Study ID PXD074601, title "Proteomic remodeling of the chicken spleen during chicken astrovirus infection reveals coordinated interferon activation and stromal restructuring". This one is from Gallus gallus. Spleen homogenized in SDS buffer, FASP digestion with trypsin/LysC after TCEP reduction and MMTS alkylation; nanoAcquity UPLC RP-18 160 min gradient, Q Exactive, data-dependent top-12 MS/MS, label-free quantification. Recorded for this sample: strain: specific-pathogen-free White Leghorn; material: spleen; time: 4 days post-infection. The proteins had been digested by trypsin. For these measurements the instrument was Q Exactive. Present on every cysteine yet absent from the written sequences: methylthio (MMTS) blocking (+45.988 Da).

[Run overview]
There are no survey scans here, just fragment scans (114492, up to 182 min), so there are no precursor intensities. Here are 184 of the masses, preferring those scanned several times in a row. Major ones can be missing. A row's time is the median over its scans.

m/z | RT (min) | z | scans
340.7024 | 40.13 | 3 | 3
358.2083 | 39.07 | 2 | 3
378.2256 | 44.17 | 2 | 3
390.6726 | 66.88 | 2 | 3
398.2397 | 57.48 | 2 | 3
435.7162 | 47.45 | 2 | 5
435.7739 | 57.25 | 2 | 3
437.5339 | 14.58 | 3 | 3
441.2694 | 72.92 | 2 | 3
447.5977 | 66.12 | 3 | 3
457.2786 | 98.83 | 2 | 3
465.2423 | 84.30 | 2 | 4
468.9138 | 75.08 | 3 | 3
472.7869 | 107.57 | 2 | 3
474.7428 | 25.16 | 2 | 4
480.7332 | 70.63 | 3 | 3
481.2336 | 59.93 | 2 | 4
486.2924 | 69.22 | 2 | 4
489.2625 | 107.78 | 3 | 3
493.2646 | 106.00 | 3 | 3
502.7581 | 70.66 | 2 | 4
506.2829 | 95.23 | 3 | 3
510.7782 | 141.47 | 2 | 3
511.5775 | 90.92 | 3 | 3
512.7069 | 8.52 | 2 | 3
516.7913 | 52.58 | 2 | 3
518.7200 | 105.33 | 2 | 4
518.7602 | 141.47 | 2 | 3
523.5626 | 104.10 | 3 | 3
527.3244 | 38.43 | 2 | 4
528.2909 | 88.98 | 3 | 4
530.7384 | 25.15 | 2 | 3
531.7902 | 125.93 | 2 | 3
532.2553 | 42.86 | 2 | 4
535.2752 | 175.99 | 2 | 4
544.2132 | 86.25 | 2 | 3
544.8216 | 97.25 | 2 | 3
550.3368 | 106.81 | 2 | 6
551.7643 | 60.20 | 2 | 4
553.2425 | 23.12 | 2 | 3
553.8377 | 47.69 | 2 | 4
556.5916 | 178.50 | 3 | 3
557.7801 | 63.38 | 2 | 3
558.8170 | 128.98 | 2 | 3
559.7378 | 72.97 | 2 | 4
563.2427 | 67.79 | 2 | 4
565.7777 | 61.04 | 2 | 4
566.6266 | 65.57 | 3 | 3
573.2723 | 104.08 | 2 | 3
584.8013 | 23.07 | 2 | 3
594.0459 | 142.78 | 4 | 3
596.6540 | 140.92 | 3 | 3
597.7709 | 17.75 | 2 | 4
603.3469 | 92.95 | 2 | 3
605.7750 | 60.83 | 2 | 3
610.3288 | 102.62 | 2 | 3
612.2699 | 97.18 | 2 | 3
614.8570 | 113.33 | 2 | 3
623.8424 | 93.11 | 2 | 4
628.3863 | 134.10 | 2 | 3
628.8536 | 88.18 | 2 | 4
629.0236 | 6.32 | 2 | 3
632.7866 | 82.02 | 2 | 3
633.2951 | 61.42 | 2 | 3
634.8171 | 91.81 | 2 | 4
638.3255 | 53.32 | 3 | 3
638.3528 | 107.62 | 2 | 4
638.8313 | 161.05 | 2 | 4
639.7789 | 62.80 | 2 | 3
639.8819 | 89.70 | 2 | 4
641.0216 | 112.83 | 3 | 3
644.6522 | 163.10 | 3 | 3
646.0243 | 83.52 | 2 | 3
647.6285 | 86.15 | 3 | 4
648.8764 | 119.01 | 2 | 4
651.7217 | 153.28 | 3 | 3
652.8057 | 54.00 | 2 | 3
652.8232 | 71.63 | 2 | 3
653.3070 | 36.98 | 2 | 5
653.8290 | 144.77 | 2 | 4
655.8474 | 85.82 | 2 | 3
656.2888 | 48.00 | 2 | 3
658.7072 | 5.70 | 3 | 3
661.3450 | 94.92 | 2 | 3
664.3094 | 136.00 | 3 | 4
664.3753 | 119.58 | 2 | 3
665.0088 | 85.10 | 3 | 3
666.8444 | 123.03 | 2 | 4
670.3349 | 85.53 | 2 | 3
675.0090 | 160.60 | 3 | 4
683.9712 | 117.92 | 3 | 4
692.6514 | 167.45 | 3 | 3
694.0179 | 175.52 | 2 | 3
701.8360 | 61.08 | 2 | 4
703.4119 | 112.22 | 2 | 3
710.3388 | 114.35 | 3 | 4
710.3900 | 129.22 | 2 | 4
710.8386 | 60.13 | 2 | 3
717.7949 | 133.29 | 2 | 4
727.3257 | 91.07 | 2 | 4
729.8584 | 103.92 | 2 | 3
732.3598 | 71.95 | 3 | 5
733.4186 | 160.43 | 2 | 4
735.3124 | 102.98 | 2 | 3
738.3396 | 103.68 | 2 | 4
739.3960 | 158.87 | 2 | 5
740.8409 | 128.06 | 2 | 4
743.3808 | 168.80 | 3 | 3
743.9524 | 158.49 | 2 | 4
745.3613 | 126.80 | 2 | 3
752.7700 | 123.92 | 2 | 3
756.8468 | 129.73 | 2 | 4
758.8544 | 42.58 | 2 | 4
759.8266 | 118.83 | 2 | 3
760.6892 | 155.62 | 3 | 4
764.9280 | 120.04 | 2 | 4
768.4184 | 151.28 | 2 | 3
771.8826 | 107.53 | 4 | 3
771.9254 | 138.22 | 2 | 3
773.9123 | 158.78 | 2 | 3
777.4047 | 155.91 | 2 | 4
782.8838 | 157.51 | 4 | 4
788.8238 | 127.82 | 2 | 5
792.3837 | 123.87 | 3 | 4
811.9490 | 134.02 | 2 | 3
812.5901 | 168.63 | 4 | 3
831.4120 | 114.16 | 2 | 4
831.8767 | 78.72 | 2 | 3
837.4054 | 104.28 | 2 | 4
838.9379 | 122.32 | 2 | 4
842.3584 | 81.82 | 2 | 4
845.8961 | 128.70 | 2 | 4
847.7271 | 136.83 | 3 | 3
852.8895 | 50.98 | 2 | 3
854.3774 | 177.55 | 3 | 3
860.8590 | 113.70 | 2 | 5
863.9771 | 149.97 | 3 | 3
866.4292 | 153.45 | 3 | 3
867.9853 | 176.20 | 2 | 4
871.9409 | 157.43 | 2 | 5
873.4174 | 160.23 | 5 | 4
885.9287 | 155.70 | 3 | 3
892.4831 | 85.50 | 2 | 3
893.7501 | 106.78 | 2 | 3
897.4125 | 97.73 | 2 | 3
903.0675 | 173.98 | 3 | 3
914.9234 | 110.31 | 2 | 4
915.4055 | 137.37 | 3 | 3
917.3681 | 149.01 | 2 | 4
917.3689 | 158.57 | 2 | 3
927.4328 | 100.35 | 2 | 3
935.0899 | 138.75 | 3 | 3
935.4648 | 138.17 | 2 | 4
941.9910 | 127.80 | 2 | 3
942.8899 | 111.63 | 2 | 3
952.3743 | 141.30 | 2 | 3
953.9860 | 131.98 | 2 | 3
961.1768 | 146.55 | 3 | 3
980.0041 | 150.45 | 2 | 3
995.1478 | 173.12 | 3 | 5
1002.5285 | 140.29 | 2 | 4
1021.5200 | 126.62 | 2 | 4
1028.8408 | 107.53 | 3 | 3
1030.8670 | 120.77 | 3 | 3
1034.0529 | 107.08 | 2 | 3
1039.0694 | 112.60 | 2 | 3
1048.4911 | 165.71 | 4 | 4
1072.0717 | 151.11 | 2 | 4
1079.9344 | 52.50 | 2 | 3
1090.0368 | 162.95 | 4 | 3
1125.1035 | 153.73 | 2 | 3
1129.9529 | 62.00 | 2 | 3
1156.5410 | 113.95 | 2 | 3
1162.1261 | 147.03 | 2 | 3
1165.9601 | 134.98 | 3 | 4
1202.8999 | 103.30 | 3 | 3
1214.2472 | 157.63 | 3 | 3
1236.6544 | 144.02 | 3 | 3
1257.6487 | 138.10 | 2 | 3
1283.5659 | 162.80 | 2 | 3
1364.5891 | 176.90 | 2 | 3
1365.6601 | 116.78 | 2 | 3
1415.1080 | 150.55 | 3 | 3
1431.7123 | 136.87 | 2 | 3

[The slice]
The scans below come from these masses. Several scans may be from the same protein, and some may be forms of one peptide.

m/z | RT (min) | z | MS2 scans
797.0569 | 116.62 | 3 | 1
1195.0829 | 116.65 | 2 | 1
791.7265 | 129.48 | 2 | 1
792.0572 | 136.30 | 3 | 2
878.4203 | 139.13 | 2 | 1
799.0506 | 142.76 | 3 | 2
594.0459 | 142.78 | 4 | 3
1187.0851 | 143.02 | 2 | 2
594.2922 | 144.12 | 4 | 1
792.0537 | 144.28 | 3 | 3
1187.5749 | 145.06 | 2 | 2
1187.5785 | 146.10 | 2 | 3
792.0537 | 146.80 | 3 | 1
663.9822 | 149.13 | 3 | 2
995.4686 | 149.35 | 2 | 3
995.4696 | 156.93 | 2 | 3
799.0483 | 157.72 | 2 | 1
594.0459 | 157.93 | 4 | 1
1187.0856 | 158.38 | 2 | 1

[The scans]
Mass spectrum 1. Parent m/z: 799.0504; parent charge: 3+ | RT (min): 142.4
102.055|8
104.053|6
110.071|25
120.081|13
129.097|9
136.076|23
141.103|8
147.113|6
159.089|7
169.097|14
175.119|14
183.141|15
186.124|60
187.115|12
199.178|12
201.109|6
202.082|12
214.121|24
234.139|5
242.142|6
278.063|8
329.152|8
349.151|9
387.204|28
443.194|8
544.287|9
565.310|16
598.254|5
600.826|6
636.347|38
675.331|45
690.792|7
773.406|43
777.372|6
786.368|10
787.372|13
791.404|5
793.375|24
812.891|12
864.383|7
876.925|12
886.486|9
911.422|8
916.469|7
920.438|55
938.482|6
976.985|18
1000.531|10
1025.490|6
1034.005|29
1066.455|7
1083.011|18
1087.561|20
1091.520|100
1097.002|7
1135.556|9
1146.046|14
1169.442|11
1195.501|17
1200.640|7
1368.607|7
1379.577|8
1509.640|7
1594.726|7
Best candidate: NVDNLSQAMAELSNLHAYNLR with a sodium ion in place of a proton (+21.982 Da); the site is not settled
ID confidence: 90%
From: Hemoglobin subunit alpha-D (HBAD, P02001) (or a close relative)
Peak annotations: {"104.053": "immonium M", "110.071": "immonium H", "136.076": "immonium Y", "175.119": "y1", "186.124": "a2", "202.082": "internal-SN", "214.121": "b2", "329.152": "b3", "349.151": "internal-AYN", "387.204": "y6++", "443.194": "b4", "544.287": "y9++", "565.310": "y4", "600.826": "y10++", "636.347": "y5", "773.406": "y6", "777.372": "y13++", "793.375": "p-NH3+++", "812.891": "y14++", "876.925": "y15++", "886.486": "y7", "911.422": "y16-H2O++", "920.438": "y16++", "976.985": "y17++", "1000.531": "y8", "1025.490": "y18-NH3++", "1034.005": "y18++", "1083.011": "y19-NH3++", "1087.561": "y9", "1091.520": "y19++", "1195.501": "b11", "1200.640": "y10", "1509.640": "b14"}

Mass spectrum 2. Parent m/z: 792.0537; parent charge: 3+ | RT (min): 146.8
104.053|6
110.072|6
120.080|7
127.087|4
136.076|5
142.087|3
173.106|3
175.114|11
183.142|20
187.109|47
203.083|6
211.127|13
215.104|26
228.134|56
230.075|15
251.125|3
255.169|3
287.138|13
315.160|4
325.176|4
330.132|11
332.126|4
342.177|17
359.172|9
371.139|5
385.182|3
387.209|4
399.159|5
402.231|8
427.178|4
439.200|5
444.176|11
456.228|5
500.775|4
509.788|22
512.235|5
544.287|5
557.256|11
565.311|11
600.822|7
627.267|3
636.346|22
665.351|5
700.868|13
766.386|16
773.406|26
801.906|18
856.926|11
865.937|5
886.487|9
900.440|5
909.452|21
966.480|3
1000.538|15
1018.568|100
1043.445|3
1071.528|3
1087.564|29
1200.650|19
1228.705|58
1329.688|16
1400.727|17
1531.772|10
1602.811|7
Against scan 1, this peptide measures about 20.99 Da lighter. Recurring here: scan 1's y6, y6++, y7, y8, y9, y9++, y10 and y10++.
Best candidate: N(+0.98)VDNLSQAMAELSNLHAYNLR
ID confidence: 95%
From: Hemoglobin subunit alpha-D (HBAD, P02001) (or a close relative)
Peak annotations: {"104.053": "immonium M", "110.072": "immonium H", "136.076": "immonium Y", "187.109": "a2", "203.083": "internal-AM", "215.104": "b2", "228.134": "internal-NL", "230.075": "internal-DN", "287.138": "internal-SQA", "330.132": "b3", "332.126": "internal-MAE", "387.209": "y6++", "444.176": "b4", "500.775": "y8++", "544.287": "y9++", "557.256": "b5", "565.311": "y4", "600.822": "y10++", "627.267": "b6-NH3", "636.346": "y5", "665.351": "y11++", "700.868": "y12++", "766.386": "y13++", "773.406": "y6", "801.906": "y14++", "856.926": "y15-H2O++", "865.937": "y15++", "886.487": "y7", "900.440": "y16-H2O++", "909.452": "y16++", "1000.538": "y8", "1071.528": "y19-H2O++", "1087.564": "y9", "1200.650": "y10", "1329.688": "y11", "1400.727": "y12", "1531.772": "y13", "1602.811": "y14"}

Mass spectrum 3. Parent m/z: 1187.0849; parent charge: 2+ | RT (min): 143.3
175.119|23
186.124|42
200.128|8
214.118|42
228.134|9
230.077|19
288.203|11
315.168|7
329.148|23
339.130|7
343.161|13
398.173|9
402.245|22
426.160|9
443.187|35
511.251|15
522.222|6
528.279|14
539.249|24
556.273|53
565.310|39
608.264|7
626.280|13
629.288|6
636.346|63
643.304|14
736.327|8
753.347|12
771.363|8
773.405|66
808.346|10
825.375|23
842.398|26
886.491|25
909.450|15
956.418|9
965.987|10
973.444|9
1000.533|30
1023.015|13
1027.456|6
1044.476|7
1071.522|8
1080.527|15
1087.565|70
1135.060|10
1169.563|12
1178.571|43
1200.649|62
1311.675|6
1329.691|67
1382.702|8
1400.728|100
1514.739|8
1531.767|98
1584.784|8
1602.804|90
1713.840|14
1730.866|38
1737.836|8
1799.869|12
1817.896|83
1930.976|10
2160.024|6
Relative to scan 2, the neutral mass is about 0.98 Da lighter. The peaks in common include scan 2's y8, y9, y10, y11, y12, y13, y14 and y16++. Shifted by that mass: scan 2's b2 to 214.118, b3 to 329.148, b4 to 443.187, b5 to 556.273.
Best candidate: NVDNLSQAMAELSNLHAYNLR
ID confidence: 99%
From: Hemoglobin subunit alpha-D (HBAD, P02001) (or a close relative)
Peak annotations: {"175.119": "y1", "186.124": "a2", "214.118": "b2", "228.134": "internal-NL", "230.077": "internal-DN", "288.203": "y2", "315.168": "internal-NLS", "329.148": "b3", "343.161": "internal-DNL", "402.245": "y3", "426.160": "b4-NH3", "443.187": "b4", "528.279": "a5", "539.249": "b5-NH3", "556.273": "b5", "565.310": "y4", "626.280": "b6-NH3", "636.346": "y5", "643.304": "b6", "753.347": "b7-H2O", "771.363": "b7", "773.405": "y6", "825.375": "b8-NH3", "842.398": "b8", "886.491": "y7", "909.450": "y16++", "956.418": "b9-NH3", "965.987": "y17++", "973.444": "b9", "1000.533": "y8", "1023.015": "y18++", "1027.456": "b10-NH3", "1044.476": "b10", "1071.522": "y19-H2O++", "1080.527": "y19++", "1087.565": "y9", "1178.571": "p-NH3++", "1200.649": "y10", "1311.675": "y11-H2O", "1329.691": "y11", "1400.728": "y12", "1514.739": "y13-NH3", "1531.767": "y13", "1584.784": "y14-H2O", "1602.804": "y14", "1713.840": "y15-NH3", "1730.866": "y15", "1737.836": "b16", "1817.896": "y16", "1930.976": "y17"}

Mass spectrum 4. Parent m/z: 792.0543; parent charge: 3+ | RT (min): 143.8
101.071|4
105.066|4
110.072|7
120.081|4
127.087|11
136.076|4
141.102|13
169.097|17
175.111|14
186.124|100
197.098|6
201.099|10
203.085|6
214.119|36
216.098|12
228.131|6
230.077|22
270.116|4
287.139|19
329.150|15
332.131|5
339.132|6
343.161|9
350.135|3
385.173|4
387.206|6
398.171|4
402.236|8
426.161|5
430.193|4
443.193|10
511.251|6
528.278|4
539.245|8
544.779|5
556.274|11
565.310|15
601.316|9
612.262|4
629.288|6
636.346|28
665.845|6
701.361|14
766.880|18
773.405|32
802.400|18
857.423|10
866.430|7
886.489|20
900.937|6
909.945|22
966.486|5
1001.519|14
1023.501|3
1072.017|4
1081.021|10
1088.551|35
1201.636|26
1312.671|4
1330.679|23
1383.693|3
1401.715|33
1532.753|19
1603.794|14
Same precursor as scan 2, but 3 min earlier. A modification may sit on another residue here, which would move the fragments between the two sites. Recurring here: that scan's y4, y5, y6, y6++ and y7.
Best candidate: NVDNLSQAMAELSN(+0.98)LHAYNLR
ID confidence: 99%
From: Hemoglobin subunit alpha-D (HBAD, P02001) (or a close relative)
Peak annotations: {"101.071": "immonium Q", "110.072": "immonium H", "136.076": "immonium Y", "186.124": "a2", "203.085": "internal-AM", "214.119": "b2", "216.098": "internal-SQ", "230.077": "internal-DN", "329.150": "b3", "343.161": "internal-DNL", "387.206": "y6++", "426.161": "b4-NH3", "430.193": "internal-DNLS", "443.193": "b4", "528.278": "a5", "539.245": "b5-NH3", "544.779": "y9++", "556.274": "b5", "565.310": "y4", "601.316": "y10++", "636.346": "y5", "665.845": "y11++", "701.361": "y12++", "766.880": "y13++", "773.405": "y6", "802.400": "y14++", "857.423": "y15-H2O++", "866.430": "y15++", "886.489": "y7", "900.937": "y16-H2O++", "909.945": "y16++", "966.486": "y17++", "1001.519": "y8", "1023.501": "y18++", "1072.017": "y19-H2O++", "1081.021": "y19++", "1088.551": "y9", "1201.636": "y10", "1312.671": "y11-H2O", "1330.679": "y11", "1383.693": "y12-H2O", "1401.715": "y12", "1532.753": "y13", "1603.794": "y14"}

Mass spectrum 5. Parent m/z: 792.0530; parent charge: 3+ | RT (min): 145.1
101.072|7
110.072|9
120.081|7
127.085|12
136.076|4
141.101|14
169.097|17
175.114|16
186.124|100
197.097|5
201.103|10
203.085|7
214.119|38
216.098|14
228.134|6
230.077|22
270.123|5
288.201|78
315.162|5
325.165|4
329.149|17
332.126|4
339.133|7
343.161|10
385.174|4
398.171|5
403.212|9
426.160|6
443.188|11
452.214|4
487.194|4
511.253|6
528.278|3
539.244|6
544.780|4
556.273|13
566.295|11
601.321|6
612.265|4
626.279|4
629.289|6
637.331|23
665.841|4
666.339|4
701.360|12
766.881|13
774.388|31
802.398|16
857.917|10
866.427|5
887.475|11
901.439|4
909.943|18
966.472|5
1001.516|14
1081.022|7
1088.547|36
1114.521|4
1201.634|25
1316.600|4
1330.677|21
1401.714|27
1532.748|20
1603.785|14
The same precursor as scan 4. A modification may sit on another residue here, which would move the fragments between the two sites. Shared peaks include scan 4's y12++, y13, y13++, y14, y14++, y15++, y16++ and y19++.
Best candidate: NVDNLSQAMAELSNLHAYN(+0.98)LR
ID confidence: 99%
From: Hemoglobin subunit alpha-D (HBAD, P02001) (or a close relative)
Peak annotations: {"101.072": "immonium Q", "110.072": "immonium H", "136.076": "immonium Y", "186.124": "a2", "203.085": "internal-AM", "214.119": "b2", "216.098": "internal-SQ", "228.134": "internal-NL", "230.077": "internal-DN", "288.201": "y2", "329.149": "b3", "332.126": "internal-MAE", "343.161": "internal-DNL", "426.160": "b4-NH3", "443.188": "b4", "487.194": "internal-HAYN(+0.98)", "528.278": "a5", "539.244": "b5-NH3", "544.780": "y9++", "556.273": "b5", "566.295": "y4", "601.321": "y10++", "626.279": "b6-NH3", "637.331": "y5", "665.841": "y11++", "666.339": "y11++ M+1", "701.360": "y12++", "766.881": "y13++", "774.388": "y6", "802.398": "y14++", "857.917": "y15-NH3++", "866.427": "y15++", "887.475": "y7", "901.439": "y16-NH3++", "909.943": "y16++", "1001.516": "y8", "1081.022": "y19++", "1088.547": "y9", "1201.634": "y10", "1330.677": "y11", "1401.714": "y12", "1532.748": "y13", "1603.785": "y14"}

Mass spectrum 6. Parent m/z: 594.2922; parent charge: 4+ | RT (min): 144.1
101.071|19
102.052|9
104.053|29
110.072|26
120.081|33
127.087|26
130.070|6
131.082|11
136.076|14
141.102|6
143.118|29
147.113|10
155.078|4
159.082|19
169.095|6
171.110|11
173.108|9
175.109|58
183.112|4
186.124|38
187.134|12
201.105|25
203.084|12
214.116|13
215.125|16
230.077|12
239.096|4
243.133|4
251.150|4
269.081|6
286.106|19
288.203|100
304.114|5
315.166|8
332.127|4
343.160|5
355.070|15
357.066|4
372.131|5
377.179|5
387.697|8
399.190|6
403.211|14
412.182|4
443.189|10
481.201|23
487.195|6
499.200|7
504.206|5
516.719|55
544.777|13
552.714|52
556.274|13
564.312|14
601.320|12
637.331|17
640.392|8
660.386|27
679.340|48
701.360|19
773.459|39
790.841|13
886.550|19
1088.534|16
The same neutral mass as scan 4, at another charge and at about the same time. A modification may sit on another residue here, which would move the fragments between the two sites. Recurring here: scan 4's b2, b4, b5, y9++, y10++ and y12++.
Best candidate: NVDNLSQAMAELSNLHAYN(+0.98)LR
ID confidence: 90%
From: Hemoglobin subunit alpha-D (HBAD, P02001) (or a close relative)
Peak annotations: {"101.071": "immonium Q", "104.053": "immonium M", "110.072": "immonium H", "136.076": "immonium Y", "186.124": "a2", "214.116": "b2", "288.203": "y2", "315.166": "internal-NLS", "332.127": "internal-MAE", "343.160": "internal-DNL", "387.697": "y6++", "443.189": "b4", "487.195": "internal-HAYN(+0.98)", "544.777": "y9++", "556.274": "b5", "601.320": "y10++", "637.331": "y5", "701.360": "y12++"}

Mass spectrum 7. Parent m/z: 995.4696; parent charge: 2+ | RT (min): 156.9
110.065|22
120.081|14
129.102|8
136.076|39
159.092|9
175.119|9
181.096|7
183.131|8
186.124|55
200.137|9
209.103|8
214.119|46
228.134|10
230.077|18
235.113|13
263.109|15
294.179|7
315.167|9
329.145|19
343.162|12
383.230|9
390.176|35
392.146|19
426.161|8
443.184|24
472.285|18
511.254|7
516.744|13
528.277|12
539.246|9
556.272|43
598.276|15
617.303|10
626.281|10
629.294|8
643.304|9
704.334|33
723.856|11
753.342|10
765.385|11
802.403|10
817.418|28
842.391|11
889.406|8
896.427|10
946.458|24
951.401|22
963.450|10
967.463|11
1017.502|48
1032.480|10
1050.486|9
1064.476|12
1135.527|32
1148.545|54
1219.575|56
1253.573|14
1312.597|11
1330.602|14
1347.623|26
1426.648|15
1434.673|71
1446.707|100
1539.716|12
Relative to scan 3, the neutral mass is about 383.23 Da lighter. Recurring here: scan 3's b2, b3, b4, b5, b6 and b8. Shifted by that mass: that scan's y6 to 390.176 (y3 here), y8 to 617.303 (y5 here), y9 to 704.334 (y6 here), y10 to 817.418 (y7 here), y11 to 946.458 (y8 here).
Best candidate: NVDNLSQAMAELSNLHAY
ID confidence: 99%
From: Hemoglobin subunit alpha-D (HBAD, P02001) (or a close relative)
Peak annotations: {"136.076": "immonium Y", "186.124": "a2", "200.137": "internal-NL-CO", "209.103": "internal-HA", "214.119": "b2", "228.134": "internal-NL", "230.077": "internal-DN", "315.167": "internal-NLS", "329.145": "b3", "343.162": "internal-DNL", "390.176": "y3", "426.161": "b4-NH3", "443.184": "b4", "528.277": "a5", "539.246": "b5-NH3", "556.272": "b5", "617.303": "y5", "626.281": "b6-NH3", "643.304": "b6", "704.334": "y6", "817.418": "y7", "842.391": "b8", "896.427": "b17-NH3++", "946.458": "y8", "1017.502": "y9", "1148.545": "y10", "1219.575": "y11", "1330.602": "y12-NH3", "1347.623": "y12", "1434.673": "y13"}

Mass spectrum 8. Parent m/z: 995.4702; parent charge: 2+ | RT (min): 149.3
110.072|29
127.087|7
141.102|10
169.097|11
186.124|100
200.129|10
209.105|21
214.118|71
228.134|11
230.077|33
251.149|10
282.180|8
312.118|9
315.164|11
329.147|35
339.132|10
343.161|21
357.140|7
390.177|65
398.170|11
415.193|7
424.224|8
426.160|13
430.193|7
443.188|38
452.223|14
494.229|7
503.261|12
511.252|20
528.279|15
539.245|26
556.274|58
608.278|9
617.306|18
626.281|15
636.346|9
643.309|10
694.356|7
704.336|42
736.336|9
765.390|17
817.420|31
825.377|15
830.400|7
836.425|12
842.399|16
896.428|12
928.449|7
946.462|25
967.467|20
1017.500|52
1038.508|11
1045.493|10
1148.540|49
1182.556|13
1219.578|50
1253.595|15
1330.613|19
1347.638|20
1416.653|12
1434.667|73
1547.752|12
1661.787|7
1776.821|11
Same precursor as scan 7, but 8 min earlier. The peaks in common include that scan's y6, y7, y8, y9, y10, y11, y12 and y13.
Best candidate: NVDNLSQAMAELSNLHAY
ID confidence: 99%
From: Hemoglobin subunit alpha-D (HBAD, P02001) (or a close relative)
Peak annotations: {"110.072": "immonium H", "186.124": "a2", "209.105": "internal-HA", "214.118": "b2", "228.134": "internal-NL", "230.077": "internal-DN", "251.149": "internal-LH", "312.118": "b3-NH3", "315.164": "internal-NLS", "329.147": "b3", "343.161": "internal-DNL", "390.177": "y3", "415.193": "a4", "426.160": "b4-NH3", "430.193": "internal-DNLS", "443.188": "b4", "452.223": "internal-SNLH", "503.261": "y4", "528.279": "a5", "539.245": "b5-NH3", "556.274": "b5", "617.306": "y5", "626.281": "b6-NH3", "643.309": "b6", "704.336": "y6", "817.420": "y7", "825.377": "b8-NH3", "842.399": "b8", "896.428": "b17-NH3++", "928.449": "y8-H2O", "946.462": "y8", "1017.500": "y9", "1148.540": "y10", "1219.578": "y11", "1330.613": "y12-NH3", "1347.638": "y12", "1416.653": "y13-H2O", "1434.667": "y13", "1547.752": "y14", "1661.787": "y15", "1776.821": "y16"}

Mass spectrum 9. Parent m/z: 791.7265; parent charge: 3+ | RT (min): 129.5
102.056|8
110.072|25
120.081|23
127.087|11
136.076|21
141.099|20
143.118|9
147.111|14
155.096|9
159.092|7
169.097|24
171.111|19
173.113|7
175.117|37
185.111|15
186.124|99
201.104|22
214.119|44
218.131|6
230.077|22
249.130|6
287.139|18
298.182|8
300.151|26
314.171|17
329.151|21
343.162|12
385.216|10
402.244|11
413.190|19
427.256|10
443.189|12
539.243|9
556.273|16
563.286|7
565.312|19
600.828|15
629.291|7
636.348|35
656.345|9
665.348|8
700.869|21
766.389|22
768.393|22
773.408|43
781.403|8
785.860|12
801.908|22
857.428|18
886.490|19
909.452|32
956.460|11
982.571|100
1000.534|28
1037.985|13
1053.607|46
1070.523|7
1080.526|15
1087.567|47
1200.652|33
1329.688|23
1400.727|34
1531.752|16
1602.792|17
The same neutral mass as scan 3, at another charge, but 14 min earlier. The peaks in common include that scan's y9, y10, y11, y12, y13, y14, y16++ and y19++.
Best candidate: NVDNLSQAMAELSNLHAYNLR
ID confidence: 99%
From: Hemoglobin subunit alpha-D (HBAD, P02001) (or a close relative)
Peak annotations: {"102.056": "immonium E", "110.072": "immonium H", "136.076": "immonium Y", "175.117": "y1", "186.124": "a2", "214.119": "b2", "230.077": "internal-DN", "314.171": "internal-AEL", "343.162": "internal-DNL", "385.216": "y3-NH3", "402.244": "y3", "443.189": "b4", "539.243": "b5-NH3", "556.273": "b5", "565.312": "y4", "600.828": "y10++", "636.348": "y5", "656.345": "y11-H2O++", "665.348": "y11++", "700.869": "y12++", "766.389": "y13++", "773.408": "y6", "801.908": "y14++", "857.428": "y15-NH3++", "886.490": "y7", "909.452": "y16++", "1000.534": "y8", "1080.526": "y19++", "1087.567": "y9", "1200.652": "y10", "1329.688": "y11", "1400.727": "y12", "1531.752": "y13", "1602.792": "y14"}

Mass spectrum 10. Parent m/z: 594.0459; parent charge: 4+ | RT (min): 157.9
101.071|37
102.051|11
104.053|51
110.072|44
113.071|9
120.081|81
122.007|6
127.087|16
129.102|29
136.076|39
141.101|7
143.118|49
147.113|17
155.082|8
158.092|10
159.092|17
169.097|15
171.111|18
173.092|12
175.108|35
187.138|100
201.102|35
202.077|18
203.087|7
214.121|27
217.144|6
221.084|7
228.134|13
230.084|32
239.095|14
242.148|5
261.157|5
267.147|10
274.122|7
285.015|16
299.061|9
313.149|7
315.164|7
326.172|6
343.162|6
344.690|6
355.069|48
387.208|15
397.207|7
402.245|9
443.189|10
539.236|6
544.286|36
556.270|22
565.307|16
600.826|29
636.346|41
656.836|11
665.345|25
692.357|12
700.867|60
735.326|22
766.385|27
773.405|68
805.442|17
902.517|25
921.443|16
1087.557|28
The same neutral mass as scan 3, at another charge, but 15 min later. Recurring here: that scan's b2, b4, b5, y3, y4, y5, y6 and y9.
Best candidate: NVDNLSQAMAELSNLHAYNLR
ID confidence: 99%
From: Hemoglobin subunit alpha-D (HBAD, P02001) (or a close relative)
Peak annotations: {"101.071": "immonium Q", "104.053": "immonium M", "110.072": "immonium H", "136.076": "immonium Y", "158.092": "y1-NH3", "203.087": "internal-AM", "214.121": "b2", "228.134": "internal-NL", "274.122": "internal-AMA", "315.164": "internal-NLS", "343.162": "internal-DNL", "387.208": "y6++", "402.245": "y3", "443.189": "b4", "544.286": "y9++", "556.270": "b5", "565.307": "y4", "600.826": "y10++", "636.346": "y5", "656.836": "y11-NH3++", "665.345": "y11++", "692.357": "y12-NH3++", "700.867": "y12++", "766.385": "y13++", "773.405": "y6", "1087.557": "y9"}

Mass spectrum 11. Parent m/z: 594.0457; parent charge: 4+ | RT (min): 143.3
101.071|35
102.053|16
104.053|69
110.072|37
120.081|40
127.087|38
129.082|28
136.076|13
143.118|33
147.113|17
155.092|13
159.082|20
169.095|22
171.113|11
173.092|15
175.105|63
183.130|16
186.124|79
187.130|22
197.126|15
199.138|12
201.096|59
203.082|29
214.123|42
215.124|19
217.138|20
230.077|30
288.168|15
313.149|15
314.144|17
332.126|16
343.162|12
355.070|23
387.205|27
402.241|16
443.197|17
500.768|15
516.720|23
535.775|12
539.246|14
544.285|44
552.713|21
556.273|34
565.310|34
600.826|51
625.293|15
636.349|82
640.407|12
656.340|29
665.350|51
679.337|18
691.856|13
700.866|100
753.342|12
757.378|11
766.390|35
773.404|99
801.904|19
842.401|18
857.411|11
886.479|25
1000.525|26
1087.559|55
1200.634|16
The same precursor as scan 10, but 15 min earlier. Recurring here: scan 10's y6, y6++, y9, y9++, y10++, y11++, y12++ and y13++.
Best candidate: NVDNLSQAMAELSNLHAYNLR
ID confidence: 99%
From: Hemoglobin subunit alpha-D (HBAD, P02001) (or a close relative)
Peak annotations: {"101.071": "immonium Q", "104.053": "immonium M", "110.072": "immonium H", "136.076": "immonium Y", "186.124": "a2", "230.077": "internal-DN", "332.126": "internal-MAE", "343.162": "internal-DNL", "387.205": "y6++", "402.241": "y3", "500.768": "y8++", "535.775": "y9-NH3++", "539.246": "b5-NH3", "544.285": "y9++", "556.273": "b5", "565.310": "y4", "600.826": "y10++", "625.293": "b6-H2O", "636.349": "y5", "656.340": "y11-H2O++", "665.350": "y11++", "691.856": "y12-H2O++", "700.866": "y12++", "753.342": "b7-H2O", "757.378": "y13-H2O++", "766.390": "y13++", "773.404": "y6", "801.904": "y14++", "842.401": "b8", "857.411": "y15-NH3++", "886.479": "y7", "1000.525": "y8", "1087.559": "y9", "1200.634": "y10"}

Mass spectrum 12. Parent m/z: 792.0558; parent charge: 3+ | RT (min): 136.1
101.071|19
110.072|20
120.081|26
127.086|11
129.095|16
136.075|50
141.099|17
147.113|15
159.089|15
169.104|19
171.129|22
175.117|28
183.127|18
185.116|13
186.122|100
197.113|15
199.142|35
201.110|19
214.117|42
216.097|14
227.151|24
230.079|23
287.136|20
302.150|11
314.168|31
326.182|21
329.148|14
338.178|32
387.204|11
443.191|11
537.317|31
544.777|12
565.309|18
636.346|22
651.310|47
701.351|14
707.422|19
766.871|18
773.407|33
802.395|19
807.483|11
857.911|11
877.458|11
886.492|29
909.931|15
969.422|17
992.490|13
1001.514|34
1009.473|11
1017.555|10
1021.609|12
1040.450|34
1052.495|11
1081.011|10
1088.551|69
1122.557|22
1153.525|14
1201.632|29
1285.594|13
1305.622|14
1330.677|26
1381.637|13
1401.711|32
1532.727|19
The same precursor as scan 4, but 8 min earlier. Recurring here: that scan's y11, y12, y12++, y13, y13++, y14++, y16++ and y19++.
Best candidate: NVDNLSQAMAELSN(+0.98)LHAYNLR
ID confidence: 99%
From: Hemoglobin subunit alpha-D (HBAD, P02001) (or a close relative)
Peak annotations: {"101.071": "immonium Q", "110.072": "immonium H", "136.075": "immonium Y", "175.117": "y1", "186.122": "a2", "214.117": "b2", "216.097": "internal-SQ", "287.136": "internal-SQA", "314.168": "internal-AEL", "329.148": "b3", "387.204": "y6++", "443.191": "b4", "544.777": "y9++", "565.309": "y4", "636.346": "y5", "701.351": "y12++", "766.871": "y13++", "773.407": "y6", "802.395": "y14++", "857.911": "y15-NH3++", "886.492": "y7", "909.931": "y16++", "1001.514": "y8", "1081.011": "y19++", "1088.551": "y9", "1201.632": "y10", "1330.677": "y11", "1401.711": "y12", "1532.727": "y13"}

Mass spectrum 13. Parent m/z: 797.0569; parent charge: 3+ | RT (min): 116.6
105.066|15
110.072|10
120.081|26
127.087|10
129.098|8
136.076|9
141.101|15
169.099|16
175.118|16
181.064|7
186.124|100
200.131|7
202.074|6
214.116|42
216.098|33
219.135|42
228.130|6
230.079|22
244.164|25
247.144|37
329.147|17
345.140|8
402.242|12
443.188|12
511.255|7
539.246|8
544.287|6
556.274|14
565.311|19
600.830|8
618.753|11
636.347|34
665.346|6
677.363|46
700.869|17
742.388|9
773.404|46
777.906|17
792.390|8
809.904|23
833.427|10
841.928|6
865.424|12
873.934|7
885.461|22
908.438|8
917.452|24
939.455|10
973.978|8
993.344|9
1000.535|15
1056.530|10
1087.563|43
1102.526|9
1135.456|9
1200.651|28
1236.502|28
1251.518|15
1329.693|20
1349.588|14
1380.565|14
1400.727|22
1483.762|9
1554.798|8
Relative to scan 9, the neutral mass is about 15.99 Da heavier. Shared peaks include that scan's y8, y9, y10, y10++, y11, y11++, y12 and y12++. Shifted by that mass, divided by the ion's charge: that scan's y14++ to 809.904, y16++ to 917.452.
Best candidate: NVDNLSQAM(+15.99)AELSNLHAYNLR
ID confidence: 99%
From: Hemoglobin subunit alpha-D (HBAD, P02001) (or a close relative)
Peak annotations: {"110.072": "immonium H", "136.076": "immonium Y", "175.118": "y1", "186.124": "a2", "214.116": "b2", "216.098": "internal-SQ", "230.079": "internal-DN", "329.147": "b3", "402.242": "y3", "443.188": "b4", "539.246": "b5-NH3", "544.287": "y9++", "556.274": "b5", "565.311": "y4", "600.830": "y10++", "636.347": "y5", "665.346": "y11++", "700.869": "y12++", "773.404": "y6", "777.906": "y14-CH4SO++", "809.904": "y14++", "865.424": "y15-NH3++", "873.934": "y15++", "908.438": "y16-H2O++", "917.452": "y16++", "1000.535": "y8", "1087.563": "y9", "1200.651": "y10", "1329.693": "y11", "1400.727": "y12", "1483.762": "y13-CH4SO", "1554.798": "y14-CH4SO"}

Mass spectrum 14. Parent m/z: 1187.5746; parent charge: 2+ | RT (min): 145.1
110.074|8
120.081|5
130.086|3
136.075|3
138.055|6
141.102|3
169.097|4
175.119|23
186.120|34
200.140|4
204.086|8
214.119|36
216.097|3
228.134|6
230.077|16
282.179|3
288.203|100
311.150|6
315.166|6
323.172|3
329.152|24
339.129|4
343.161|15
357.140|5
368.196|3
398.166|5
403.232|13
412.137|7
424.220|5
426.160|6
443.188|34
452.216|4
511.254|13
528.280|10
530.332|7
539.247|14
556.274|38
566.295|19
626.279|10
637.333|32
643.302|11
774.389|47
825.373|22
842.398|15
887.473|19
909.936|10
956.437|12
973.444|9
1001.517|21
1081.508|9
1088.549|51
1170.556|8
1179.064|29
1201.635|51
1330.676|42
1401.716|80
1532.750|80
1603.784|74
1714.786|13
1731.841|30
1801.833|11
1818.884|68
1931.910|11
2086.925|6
The same neutral mass as scan 5, at another charge and at about the same time. The peaks in common include that scan's y8, y9, y10, y11, y12, y13, y14 and y16++.
Best candidate: NVDNLSQAMAELSNLHAYN(+0.98)LR
ID confidence: 99%
From: Hemoglobin subunit alpha-D (HBAD, P02001) (or a close relative)
Peak annotations: {"136.075": "immonium Y", "175.119": "y1", "200.140": "internal-NL-CO", "214.119": "b2", "216.097": "internal-SQ", "228.134": "internal-NL", "230.077": "internal-DN", "288.203": "y2", "315.166": "internal-NLS", "343.161": "internal-DNL", "403.232": "y3", "426.160": "b4-NH3", "443.188": "b4", "528.280": "a5", "539.247": "b5-NH3", "556.274": "b5", "566.295": "y4", "626.279": "b6-NH3", "637.333": "y5", "643.302": "b6", "774.389": "y6", "825.373": "b8-NH3", "842.398": "b8", "887.473": "y7", "909.936": "y16++", "973.444": "b9", "1001.517": "y8", "1088.549": "y9", "1179.064": "p-NH3++", "1201.635": "y10", "1330.676": "y11", "1401.716": "y12", "1532.750": "y13", "1603.784": "y14", "1731.841": "y15", "1801.833": "y16-NH3", "1818.884": "y16"}

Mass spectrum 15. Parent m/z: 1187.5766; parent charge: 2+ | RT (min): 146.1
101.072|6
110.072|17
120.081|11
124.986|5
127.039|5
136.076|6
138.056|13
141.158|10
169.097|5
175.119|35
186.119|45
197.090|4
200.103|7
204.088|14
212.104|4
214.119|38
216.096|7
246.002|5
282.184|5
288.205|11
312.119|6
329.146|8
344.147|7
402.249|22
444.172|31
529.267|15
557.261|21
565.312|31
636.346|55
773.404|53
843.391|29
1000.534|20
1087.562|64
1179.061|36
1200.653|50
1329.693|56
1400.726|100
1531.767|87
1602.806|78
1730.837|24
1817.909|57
Same neutral mass as scan 2, in a different charge state. A modification may sit on another residue here, which would move the fragments between the two sites. Recurring here: that scan's y6, y8, y9, y10, y11, y12, y13 and y14.
Best candidate: NVDN(+0.98)LSQAMAELSNLHAYNLR
ID confidence: 98%
From: Hemoglobin subunit alpha-D (HBAD, P02001) (or a close relative)
Peak annotations: {"101.072": "immonium Q", "110.072": "immonium H", "136.076": "immonium Y", "175.119": "y1", "197.090": "b2-NH3", "200.103": "internal-QA", "214.119": "b2", "216.096": "internal-SQ", "288.205": "y2", "312.119": "b3-NH3", "329.146": "b3", "344.147": "internal-DN(+0.98)L", "402.249": "y3", "444.172": "b4", "557.261": "b5", "565.312": "y4", "636.346": "y5", "773.404": "y6", "843.391": "b8", "1000.534": "y8", "1087.562": "y9", "1179.061": "p-NH3++", "1200.653": "y10", "1329.693": "y11", "1400.726": "y12", "1531.767": "y13", "1602.806": "y14", "1817.909": "y16"}

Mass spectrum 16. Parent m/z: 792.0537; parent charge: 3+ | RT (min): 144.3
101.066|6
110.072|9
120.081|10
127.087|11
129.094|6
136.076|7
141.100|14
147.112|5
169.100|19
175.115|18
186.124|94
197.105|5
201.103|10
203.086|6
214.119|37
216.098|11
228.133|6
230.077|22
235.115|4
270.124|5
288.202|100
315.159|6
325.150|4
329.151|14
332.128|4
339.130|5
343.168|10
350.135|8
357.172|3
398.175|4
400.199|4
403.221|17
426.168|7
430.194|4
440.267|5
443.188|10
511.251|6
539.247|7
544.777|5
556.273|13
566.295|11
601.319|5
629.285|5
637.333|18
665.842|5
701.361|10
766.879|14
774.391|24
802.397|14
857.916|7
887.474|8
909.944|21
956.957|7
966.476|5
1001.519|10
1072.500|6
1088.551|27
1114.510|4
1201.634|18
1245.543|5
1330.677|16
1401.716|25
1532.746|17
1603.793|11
The same neutral mass as scan 6, in a different charge state and at about the same time. Recurring here: that scan's b2, b4, b5, y2, y5, y9++, y10++ and y12++.
Best candidate: NVDNLSQAMAELSNLHAYN(+0.98)LR
ID confidence: 99%
From: Hemoglobin subunit alpha-D (HBAD, P02001) (or a close relative)
Peak annotations: {"110.072": "immonium H", "136.076": "immonium Y", "186.124": "a2", "203.086": "internal-AM", "214.119": "b2", "216.098": "internal-SQ", "228.133": "internal-NL", "230.077": "internal-DN", "288.202": "y2", "332.128": "internal-MAE", "350.135": "internal-AYN(+0.98)", "430.194": "internal-DNLS", "443.188": "b4", "539.247": "b5-NH3", "544.777": "y9++", "556.273": "b5", "566.295": "y4", "601.319": "y10++", "637.333": "y5", "665.842": "y11++", "701.361": "y12++", "766.879": "y13++", "774.391": "y6", "802.397": "y14++", "857.916": "y15-NH3++", "887.474": "y7", "909.944": "y16++", "1001.519": "y8", "1072.500": "y19-NH3++", "1088.551": "y9", "1201.634": "y10", "1330.677": "y11", "1401.716": "y12", "1532.746": "y13", "1603.793": "y14"}

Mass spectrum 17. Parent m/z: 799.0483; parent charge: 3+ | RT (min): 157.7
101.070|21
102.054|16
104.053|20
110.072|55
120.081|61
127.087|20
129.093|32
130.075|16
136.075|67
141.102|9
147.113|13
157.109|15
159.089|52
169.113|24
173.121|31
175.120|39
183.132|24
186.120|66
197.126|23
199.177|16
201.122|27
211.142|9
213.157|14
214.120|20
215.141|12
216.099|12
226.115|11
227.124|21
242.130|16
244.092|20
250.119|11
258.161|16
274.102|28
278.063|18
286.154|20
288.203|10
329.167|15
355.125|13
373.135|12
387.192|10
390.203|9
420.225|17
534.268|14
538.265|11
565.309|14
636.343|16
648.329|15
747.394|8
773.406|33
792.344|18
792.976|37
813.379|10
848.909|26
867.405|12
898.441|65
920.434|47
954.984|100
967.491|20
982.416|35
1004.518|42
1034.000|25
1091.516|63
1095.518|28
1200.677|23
Best candidate: NVDNLSQAMAELSNLHAYNLR with a sodium ion in place of a proton (+21.982 Da); the site is not settled
ID confidence: 40%
From: Hemoglobin subunit alpha-D (HBAD, P02001) (or a close relative), if the peptide is right
Peak annotations: {"101.070": "immonium Q", "104.053": "immonium M", "110.072": "immonium H", "136.075": "immonium Y", "157.109": "y1-H2O", "175.120": "y1", "186.120": "a2", "214.120": "b2", "288.203": "y2", "538.265": "b5-H2O", "565.309": "y4", "636.343": "y5", "773.406": "y6", "920.434": "y16++", "1034.000": "y18++", "1091.516": "y19++"}

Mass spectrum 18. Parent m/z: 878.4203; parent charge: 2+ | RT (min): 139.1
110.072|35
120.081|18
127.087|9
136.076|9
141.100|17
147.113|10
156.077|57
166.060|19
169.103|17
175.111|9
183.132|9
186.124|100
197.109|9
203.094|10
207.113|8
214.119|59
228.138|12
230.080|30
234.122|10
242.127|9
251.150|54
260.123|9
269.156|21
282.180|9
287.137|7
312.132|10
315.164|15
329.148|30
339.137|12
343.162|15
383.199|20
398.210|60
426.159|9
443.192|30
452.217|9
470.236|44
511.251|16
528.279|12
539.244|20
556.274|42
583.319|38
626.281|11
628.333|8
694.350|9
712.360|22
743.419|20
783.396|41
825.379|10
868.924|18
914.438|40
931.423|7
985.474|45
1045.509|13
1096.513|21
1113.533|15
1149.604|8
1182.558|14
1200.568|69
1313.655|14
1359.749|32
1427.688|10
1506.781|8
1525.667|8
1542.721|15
Relative to scan 7, this peptide measures about 234.10 Da lighter. Shared peaks include scan 7's b2, b3, b4 and b5. Moved by the same mass: that scan's y3 to 156.077 (y1 here), y5 to 383.199 (y3 here), y6 to 470.236 (y4 here), y7 to 583.319 (y5 here), y8 to 712.360 (y6 here).
Best candidate: NVDNLSQAMAELSNLH
ID confidence: 99%
From: Hemoglobin subunit alpha-D (HBAD, P02001) (or a close relative)
Peak annotations: {"110.072": "immonium H", "156.077": "y1", "186.124": "a2", "214.119": "b2", "251.150": "y2-H2O", "269.156": "y2", "315.164": "internal-NLS", "329.148": "b3", "343.162": "internal-DNL", "383.199": "y3", "426.159": "b4-NH3", "443.192": "b4", "452.217": "y4-H2O", "470.236": "y4", "528.279": "a5", "539.244": "b5-NH3", "556.274": "b5", "583.319": "y5", "626.281": "b6-NH3", "694.350": "y6-H2O", "712.360": "y6", "783.396": "y7", "825.379": "b8-NH3", "914.438": "y8", "985.474": "y9", "1096.513": "y10-NH3", "1113.533": "y10", "1182.558": "y11-H2O", "1200.568": "y11", "1313.655": "y12", "1427.688": "y13", "1525.667": "y14-NH3", "1542.721": "y14"}

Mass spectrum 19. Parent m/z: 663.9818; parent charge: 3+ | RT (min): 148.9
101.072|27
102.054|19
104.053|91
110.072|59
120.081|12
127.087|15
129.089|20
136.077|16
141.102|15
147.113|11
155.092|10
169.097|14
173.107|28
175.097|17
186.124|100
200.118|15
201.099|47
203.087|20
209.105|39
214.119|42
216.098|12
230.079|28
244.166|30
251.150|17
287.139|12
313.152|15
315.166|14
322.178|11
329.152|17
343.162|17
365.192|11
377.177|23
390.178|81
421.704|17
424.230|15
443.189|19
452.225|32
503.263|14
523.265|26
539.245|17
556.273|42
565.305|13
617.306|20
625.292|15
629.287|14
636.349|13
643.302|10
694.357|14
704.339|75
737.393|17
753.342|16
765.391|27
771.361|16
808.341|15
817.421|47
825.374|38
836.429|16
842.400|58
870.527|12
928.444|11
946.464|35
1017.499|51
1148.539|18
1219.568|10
Same neutral mass as scan 7, at another charge, but 8 min earlier. The peaks in common include scan 7's y3, y5, y6, y7, y8, y9, y10 and y11.
Best candidate: NVDNLSQAMAELSNLHAY
ID confidence: 99%
From: Hemoglobin subunit alpha-D (HBAD, P02001) (or a close relative)
Peak annotations: {"101.072": "immonium Q", "102.054": "immonium E", "104.053": "immonium M", "110.072": "immonium H", "136.077": "immonium Y", "186.124": "a2", "209.105": "internal-HA", "214.119": "b2", "216.098": "internal-SQ", "230.079": "internal-DN", "251.150": "internal-LH", "315.166": "internal-NLS", "343.162": "internal-DNL", "365.192": "internal-NLH", "390.178": "y3", "443.189": "b4", "452.225": "internal-SNLH", "503.263": "y4", "539.245": "b5-NH3", "556.273": "b5", "617.306": "y5", "625.292": "b6-H2O", "643.302": "b6", "704.339": "y6", "771.361": "b7", "817.421": "y7", "825.374": "b8-NH3", "842.400": "b8", "928.444": "y8-H2O", "946.464": "y8", "1017.499": "y9", "1148.539": "y10", "1219.568": "y11"}

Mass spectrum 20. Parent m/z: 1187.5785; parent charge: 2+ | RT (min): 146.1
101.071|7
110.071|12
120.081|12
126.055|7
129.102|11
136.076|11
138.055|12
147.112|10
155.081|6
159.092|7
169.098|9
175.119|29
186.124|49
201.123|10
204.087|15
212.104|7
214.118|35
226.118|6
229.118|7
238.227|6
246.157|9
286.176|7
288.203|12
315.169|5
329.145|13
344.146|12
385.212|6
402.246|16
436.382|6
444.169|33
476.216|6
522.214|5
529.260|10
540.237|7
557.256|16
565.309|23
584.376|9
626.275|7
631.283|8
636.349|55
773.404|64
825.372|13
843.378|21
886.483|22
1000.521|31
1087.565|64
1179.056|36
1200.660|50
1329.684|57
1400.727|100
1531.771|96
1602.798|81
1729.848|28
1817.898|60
Same neutral mass as scan 4, in a different charge state, but 2 min later. A modification may sit on another residue here, which would move the fragments between the two sites. Recurring here: that scan's b2, b3, y4, y5, y6 and y7.
Best candidate: NVDN(+0.98)LSQAMAELSNLHAYNLR
ID confidence: 98%
From: Hemoglobin subunit alpha-D (HBAD, P02001) (or a close relative)
Peak annotations: {"101.071": "immonium Q", "110.071": "immonium H", "136.076": "immonium Y", "175.119": "y1", "186.124": "a2", "201.123": "internal-LS", "214.118": "b2", "229.118": "internal-N(+0.98)L", "288.203": "y2", "329.145": "b3", "344.146": "internal-DN(+0.98)L", "402.246": "y3", "444.169": "b4", "529.260": "a5", "540.237": "b5-NH3", "557.256": "b5", "565.309": "y4", "626.275": "b6-H2O", "636.349": "y5", "773.404": "y6", "825.372": "b8-H2O", "843.378": "b8", "886.483": "y7", "1000.521": "y8", "1087.565": "y9", "1179.056": "p-NH3++", "1200.660": "y10", "1329.684": "y11", "1400.727": "y12", "1531.771": "y13", "1602.798": "y14", "1817.898": "y16"}

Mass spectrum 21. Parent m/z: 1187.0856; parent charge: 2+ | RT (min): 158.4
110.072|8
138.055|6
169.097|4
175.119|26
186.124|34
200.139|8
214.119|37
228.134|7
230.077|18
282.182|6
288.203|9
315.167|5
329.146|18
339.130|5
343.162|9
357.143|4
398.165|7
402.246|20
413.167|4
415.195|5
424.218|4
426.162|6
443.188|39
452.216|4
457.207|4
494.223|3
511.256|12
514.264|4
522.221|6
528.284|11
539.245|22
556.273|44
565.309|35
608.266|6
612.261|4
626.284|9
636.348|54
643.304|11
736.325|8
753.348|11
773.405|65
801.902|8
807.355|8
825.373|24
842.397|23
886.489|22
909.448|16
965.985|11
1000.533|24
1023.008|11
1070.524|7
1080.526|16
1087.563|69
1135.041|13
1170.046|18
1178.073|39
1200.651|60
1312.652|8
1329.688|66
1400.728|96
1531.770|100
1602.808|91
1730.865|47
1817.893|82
Same neutral mass as scan 9, at another charge, but 29 min later. Shared peaks include scan 9's y10, y11, y12, y13, y14, y14++, y16++ and y19++.
Best candidate: NVDNLSQAMAELSNLHAYNLR
ID confidence: 99%
From: Hemoglobin subunit alpha-D (HBAD, P02001) (or a close relative)
Peak annotations: {"110.072": "immonium H", "175.119": "y1", "186.124": "a2", "200.139": "internal-NL-CO", "214.119": "b2", "228.134": "internal-NL", "230.077": "internal-DN", "288.203": "y2", "315.167": "internal-NLS", "329.146": "b3", "343.162": "internal-DNL", "402.246": "y3", "415.195": "a4", "426.162": "b4-NH3", "443.188": "b4", "539.245": "b5-NH3", "556.273": "b5", "565.309": "y4", "626.284": "b6-NH3", "636.348": "y5", "643.304": "b6", "753.348": "b7-H2O", "773.405": "y6", "801.902": "y14++", "825.373": "b8-NH3", "842.397": "b8", "886.489": "y7", "909.448": "y16++", "965.985": "y17++", "1000.533": "y8", "1023.008": "y18++", "1080.526": "y19++", "1087.563": "y9", "1178.073": "p-H2O++", "1200.651": "y10", "1312.652": "y11-NH3", "1329.688": "y11", "1400.728": "y12", "1531.770": "y13", "1602.808": "y14", "1730.865": "y15", "1817.893": "y16"}

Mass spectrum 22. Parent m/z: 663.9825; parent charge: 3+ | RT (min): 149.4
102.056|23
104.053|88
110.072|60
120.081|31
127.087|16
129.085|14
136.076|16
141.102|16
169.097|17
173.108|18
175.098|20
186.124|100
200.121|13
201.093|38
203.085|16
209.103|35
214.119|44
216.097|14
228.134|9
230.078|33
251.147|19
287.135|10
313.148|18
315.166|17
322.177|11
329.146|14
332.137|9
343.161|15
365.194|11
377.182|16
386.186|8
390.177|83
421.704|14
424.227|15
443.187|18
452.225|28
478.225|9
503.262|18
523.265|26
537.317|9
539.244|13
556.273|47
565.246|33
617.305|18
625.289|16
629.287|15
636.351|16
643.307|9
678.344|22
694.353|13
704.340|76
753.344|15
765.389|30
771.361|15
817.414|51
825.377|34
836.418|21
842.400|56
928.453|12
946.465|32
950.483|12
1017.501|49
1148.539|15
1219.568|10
The same neutral mass as scan 8, in a different charge state and at about the same time. Recurring here: that scan's y3, y4, y5, y6, y7, y8, y9 and y10.
Best candidate: NVDNLSQAMAELSNLHAY
ID confidence: 99%
From: Hemoglobin subunit alpha-D (HBAD, P02001) (or a close relative)
Peak annotations: {"102.056": "immonium E", "104.053": "immonium M", "110.072": "immonium H", "136.076": "immonium Y", "186.124": "a2", "203.085": "internal-AM", "209.103": "internal-HA", "214.119": "b2", "216.097": "internal-SQ", "228.134": "internal-NL", "230.078": "internal-DN", "287.135": "internal-SQA", "315.166": "internal-NLS", "329.146": "b3", "343.161": "internal-DNL", "365.194": "internal-NLH", "390.177": "y3", "443.187": "b4", "452.225": "internal-SNLH", "503.262": "y4", "539.244": "b5-NH3", "556.273": "b5", "617.305": "y5", "625.289": "b6-H2O", "643.307": "b6", "704.340": "y6", "771.361": "b7", "817.414": "y7", "825.377": "b8-NH3", "842.400": "b8", "928.453": "y8-H2O", "946.465": "y8", "1017.501": "y9", "1148.539": "y10"}

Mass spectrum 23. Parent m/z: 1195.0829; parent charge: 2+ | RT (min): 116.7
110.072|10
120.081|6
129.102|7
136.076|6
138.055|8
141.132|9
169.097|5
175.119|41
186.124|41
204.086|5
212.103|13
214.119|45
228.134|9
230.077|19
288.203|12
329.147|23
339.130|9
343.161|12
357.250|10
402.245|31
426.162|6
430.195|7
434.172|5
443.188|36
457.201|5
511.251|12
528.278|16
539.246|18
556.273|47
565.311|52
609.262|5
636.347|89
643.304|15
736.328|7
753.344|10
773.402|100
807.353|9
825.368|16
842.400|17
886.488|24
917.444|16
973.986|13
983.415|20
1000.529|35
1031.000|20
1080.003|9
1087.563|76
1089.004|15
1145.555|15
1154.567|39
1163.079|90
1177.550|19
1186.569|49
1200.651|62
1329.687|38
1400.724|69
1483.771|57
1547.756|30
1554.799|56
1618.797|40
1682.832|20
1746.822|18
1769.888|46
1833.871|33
Same neutral mass as scan 13, in a different charge state and at about the same time. Recurring here: scan 13's y5, y6, y8, y9, y10, y11, y12 and y16++.
Best candidate: NVDNLSQAM(+15.99)AELSNLHAYNLR
ID confidence: 99%
From: Hemoglobin subunit alpha-D (HBAD, P02001) (or a close relative)
Peak annotations: {"110.072": "immonium H", "136.076": "immonium Y", "175.119": "y1", "186.124": "a2", "214.119": "b2", "228.134": "internal-NL", "230.077": "internal-DN", "288.203": "y2", "329.147": "b3", "343.161": "internal-DNL", "402.245": "y3", "426.162": "b4-NH3", "430.195": "internal-DNLS", "434.172": "internal-SQAM(+15.99)", "443.188": "b4", "528.278": "a5", "539.246": "b5-NH3", "556.273": "b5", "565.311": "y4", "636.347": "y5", "643.304": "b6", "753.344": "b7-H2O", "773.402": "y6", "825.368": "b8-NH3", "842.400": "b8", "886.488": "y7", "917.444": "y16++", "973.986": "y17++", "1000.529": "y8", "1031.000": "y18++", "1080.003": "y19-NH3++", "1087.563": "y9", "1163.079": "p-CH4SO++", "1186.569": "p-NH3++", "1200.651": "y10", "1329.687": "y11", "1400.724": "y12", "1483.771": "y13-CH4SO", "1547.756": "y13", "1554.799": "y14-CH4SO", "1618.797": "y14", "1769.888": "y16-CH4SO", "1833.871": "y16"}

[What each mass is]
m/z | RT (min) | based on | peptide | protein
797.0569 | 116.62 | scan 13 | NVDNLSQAM(+15.99)AELSNLHAYNLR | HBAD (or a close relative)
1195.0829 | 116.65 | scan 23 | NVDNLSQAM(+15.99)AELSNLHAYNLR | HBAD (or a close relative)
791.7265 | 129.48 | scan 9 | NVDNLSQAMAELSNLHAYNLR | HBAD (or a close relative)
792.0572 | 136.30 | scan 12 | NVDNLSQAMAELSN(+0.98)LHAYNLR | HBAD (or a close relative)
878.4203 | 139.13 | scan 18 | NVDNLSQAMAELSNLH | HBAD (or a close relative)
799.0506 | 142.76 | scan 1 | NVDNLSQAMAELSNLHAYNLR with a sodium ion in place of a proton (+21.982 Da); the site is not settled | HBAD (or a close relative)
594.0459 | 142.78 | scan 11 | NVDNLSQAMAELSNLHAYNLR | HBAD (or a close relative)
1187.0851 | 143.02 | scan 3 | NVDNLSQAMAELSNLHAYNLR | HBAD (or a close relative)
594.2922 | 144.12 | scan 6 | NVDNLSQAMAELSNLHAYN(+0.98)LR | HBAD (or a close relative)
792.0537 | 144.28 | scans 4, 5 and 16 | NVDNLSQAMAELSN(+0.98)LHAYNLR | HBAD (or a close relative)
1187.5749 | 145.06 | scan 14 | NVDNLSQAMAELSNLHAYN(+0.98)LR | HBAD (or a close relative)
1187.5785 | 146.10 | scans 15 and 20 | NVDN(+0.98)LSQAMAELSNLHAYNLR | HBAD (or a close relative)
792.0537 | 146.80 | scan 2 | N(+0.98)VDNLSQAMAELSNLHAYNLR | HBAD (or a close relative)
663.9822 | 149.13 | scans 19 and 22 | NVDNLSQAMAELSNLHAY | HBAD (or a close relative)
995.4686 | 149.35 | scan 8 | NVDNLSQAMAELSNLHAY | HBAD (or a close relative)
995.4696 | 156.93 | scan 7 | NVDNLSQAMAELSNLHAY | HBAD (or a close relative)
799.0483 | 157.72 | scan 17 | NVDNLSQAMAELSNLHAYNLR and a sodium ion in place of a proton (+21.982 Da), position not fixed by the fragments (only a guess) | HBAD (or a close relative), if the peptide is right
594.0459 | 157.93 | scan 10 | NVDNLSQAMAELSNLHAYNLR | HBAD (or a close relative)
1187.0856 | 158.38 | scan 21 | NVDNLSQAMAELSNLHAYNLR | HBAD (or a close relative)

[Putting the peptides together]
- Scans 1, 2, 3, 4, 5, 6, 7, 8, 9, 10, 11, 12, 13, 14, 15, 16, 18, 19, 20, 21, 22 and 23: 3 peptides of Hemoglobin subunit alpha-D (HBAD, P02001). These scans cover residues 72-92 of its 141 residues. Scan 17 may belong here too.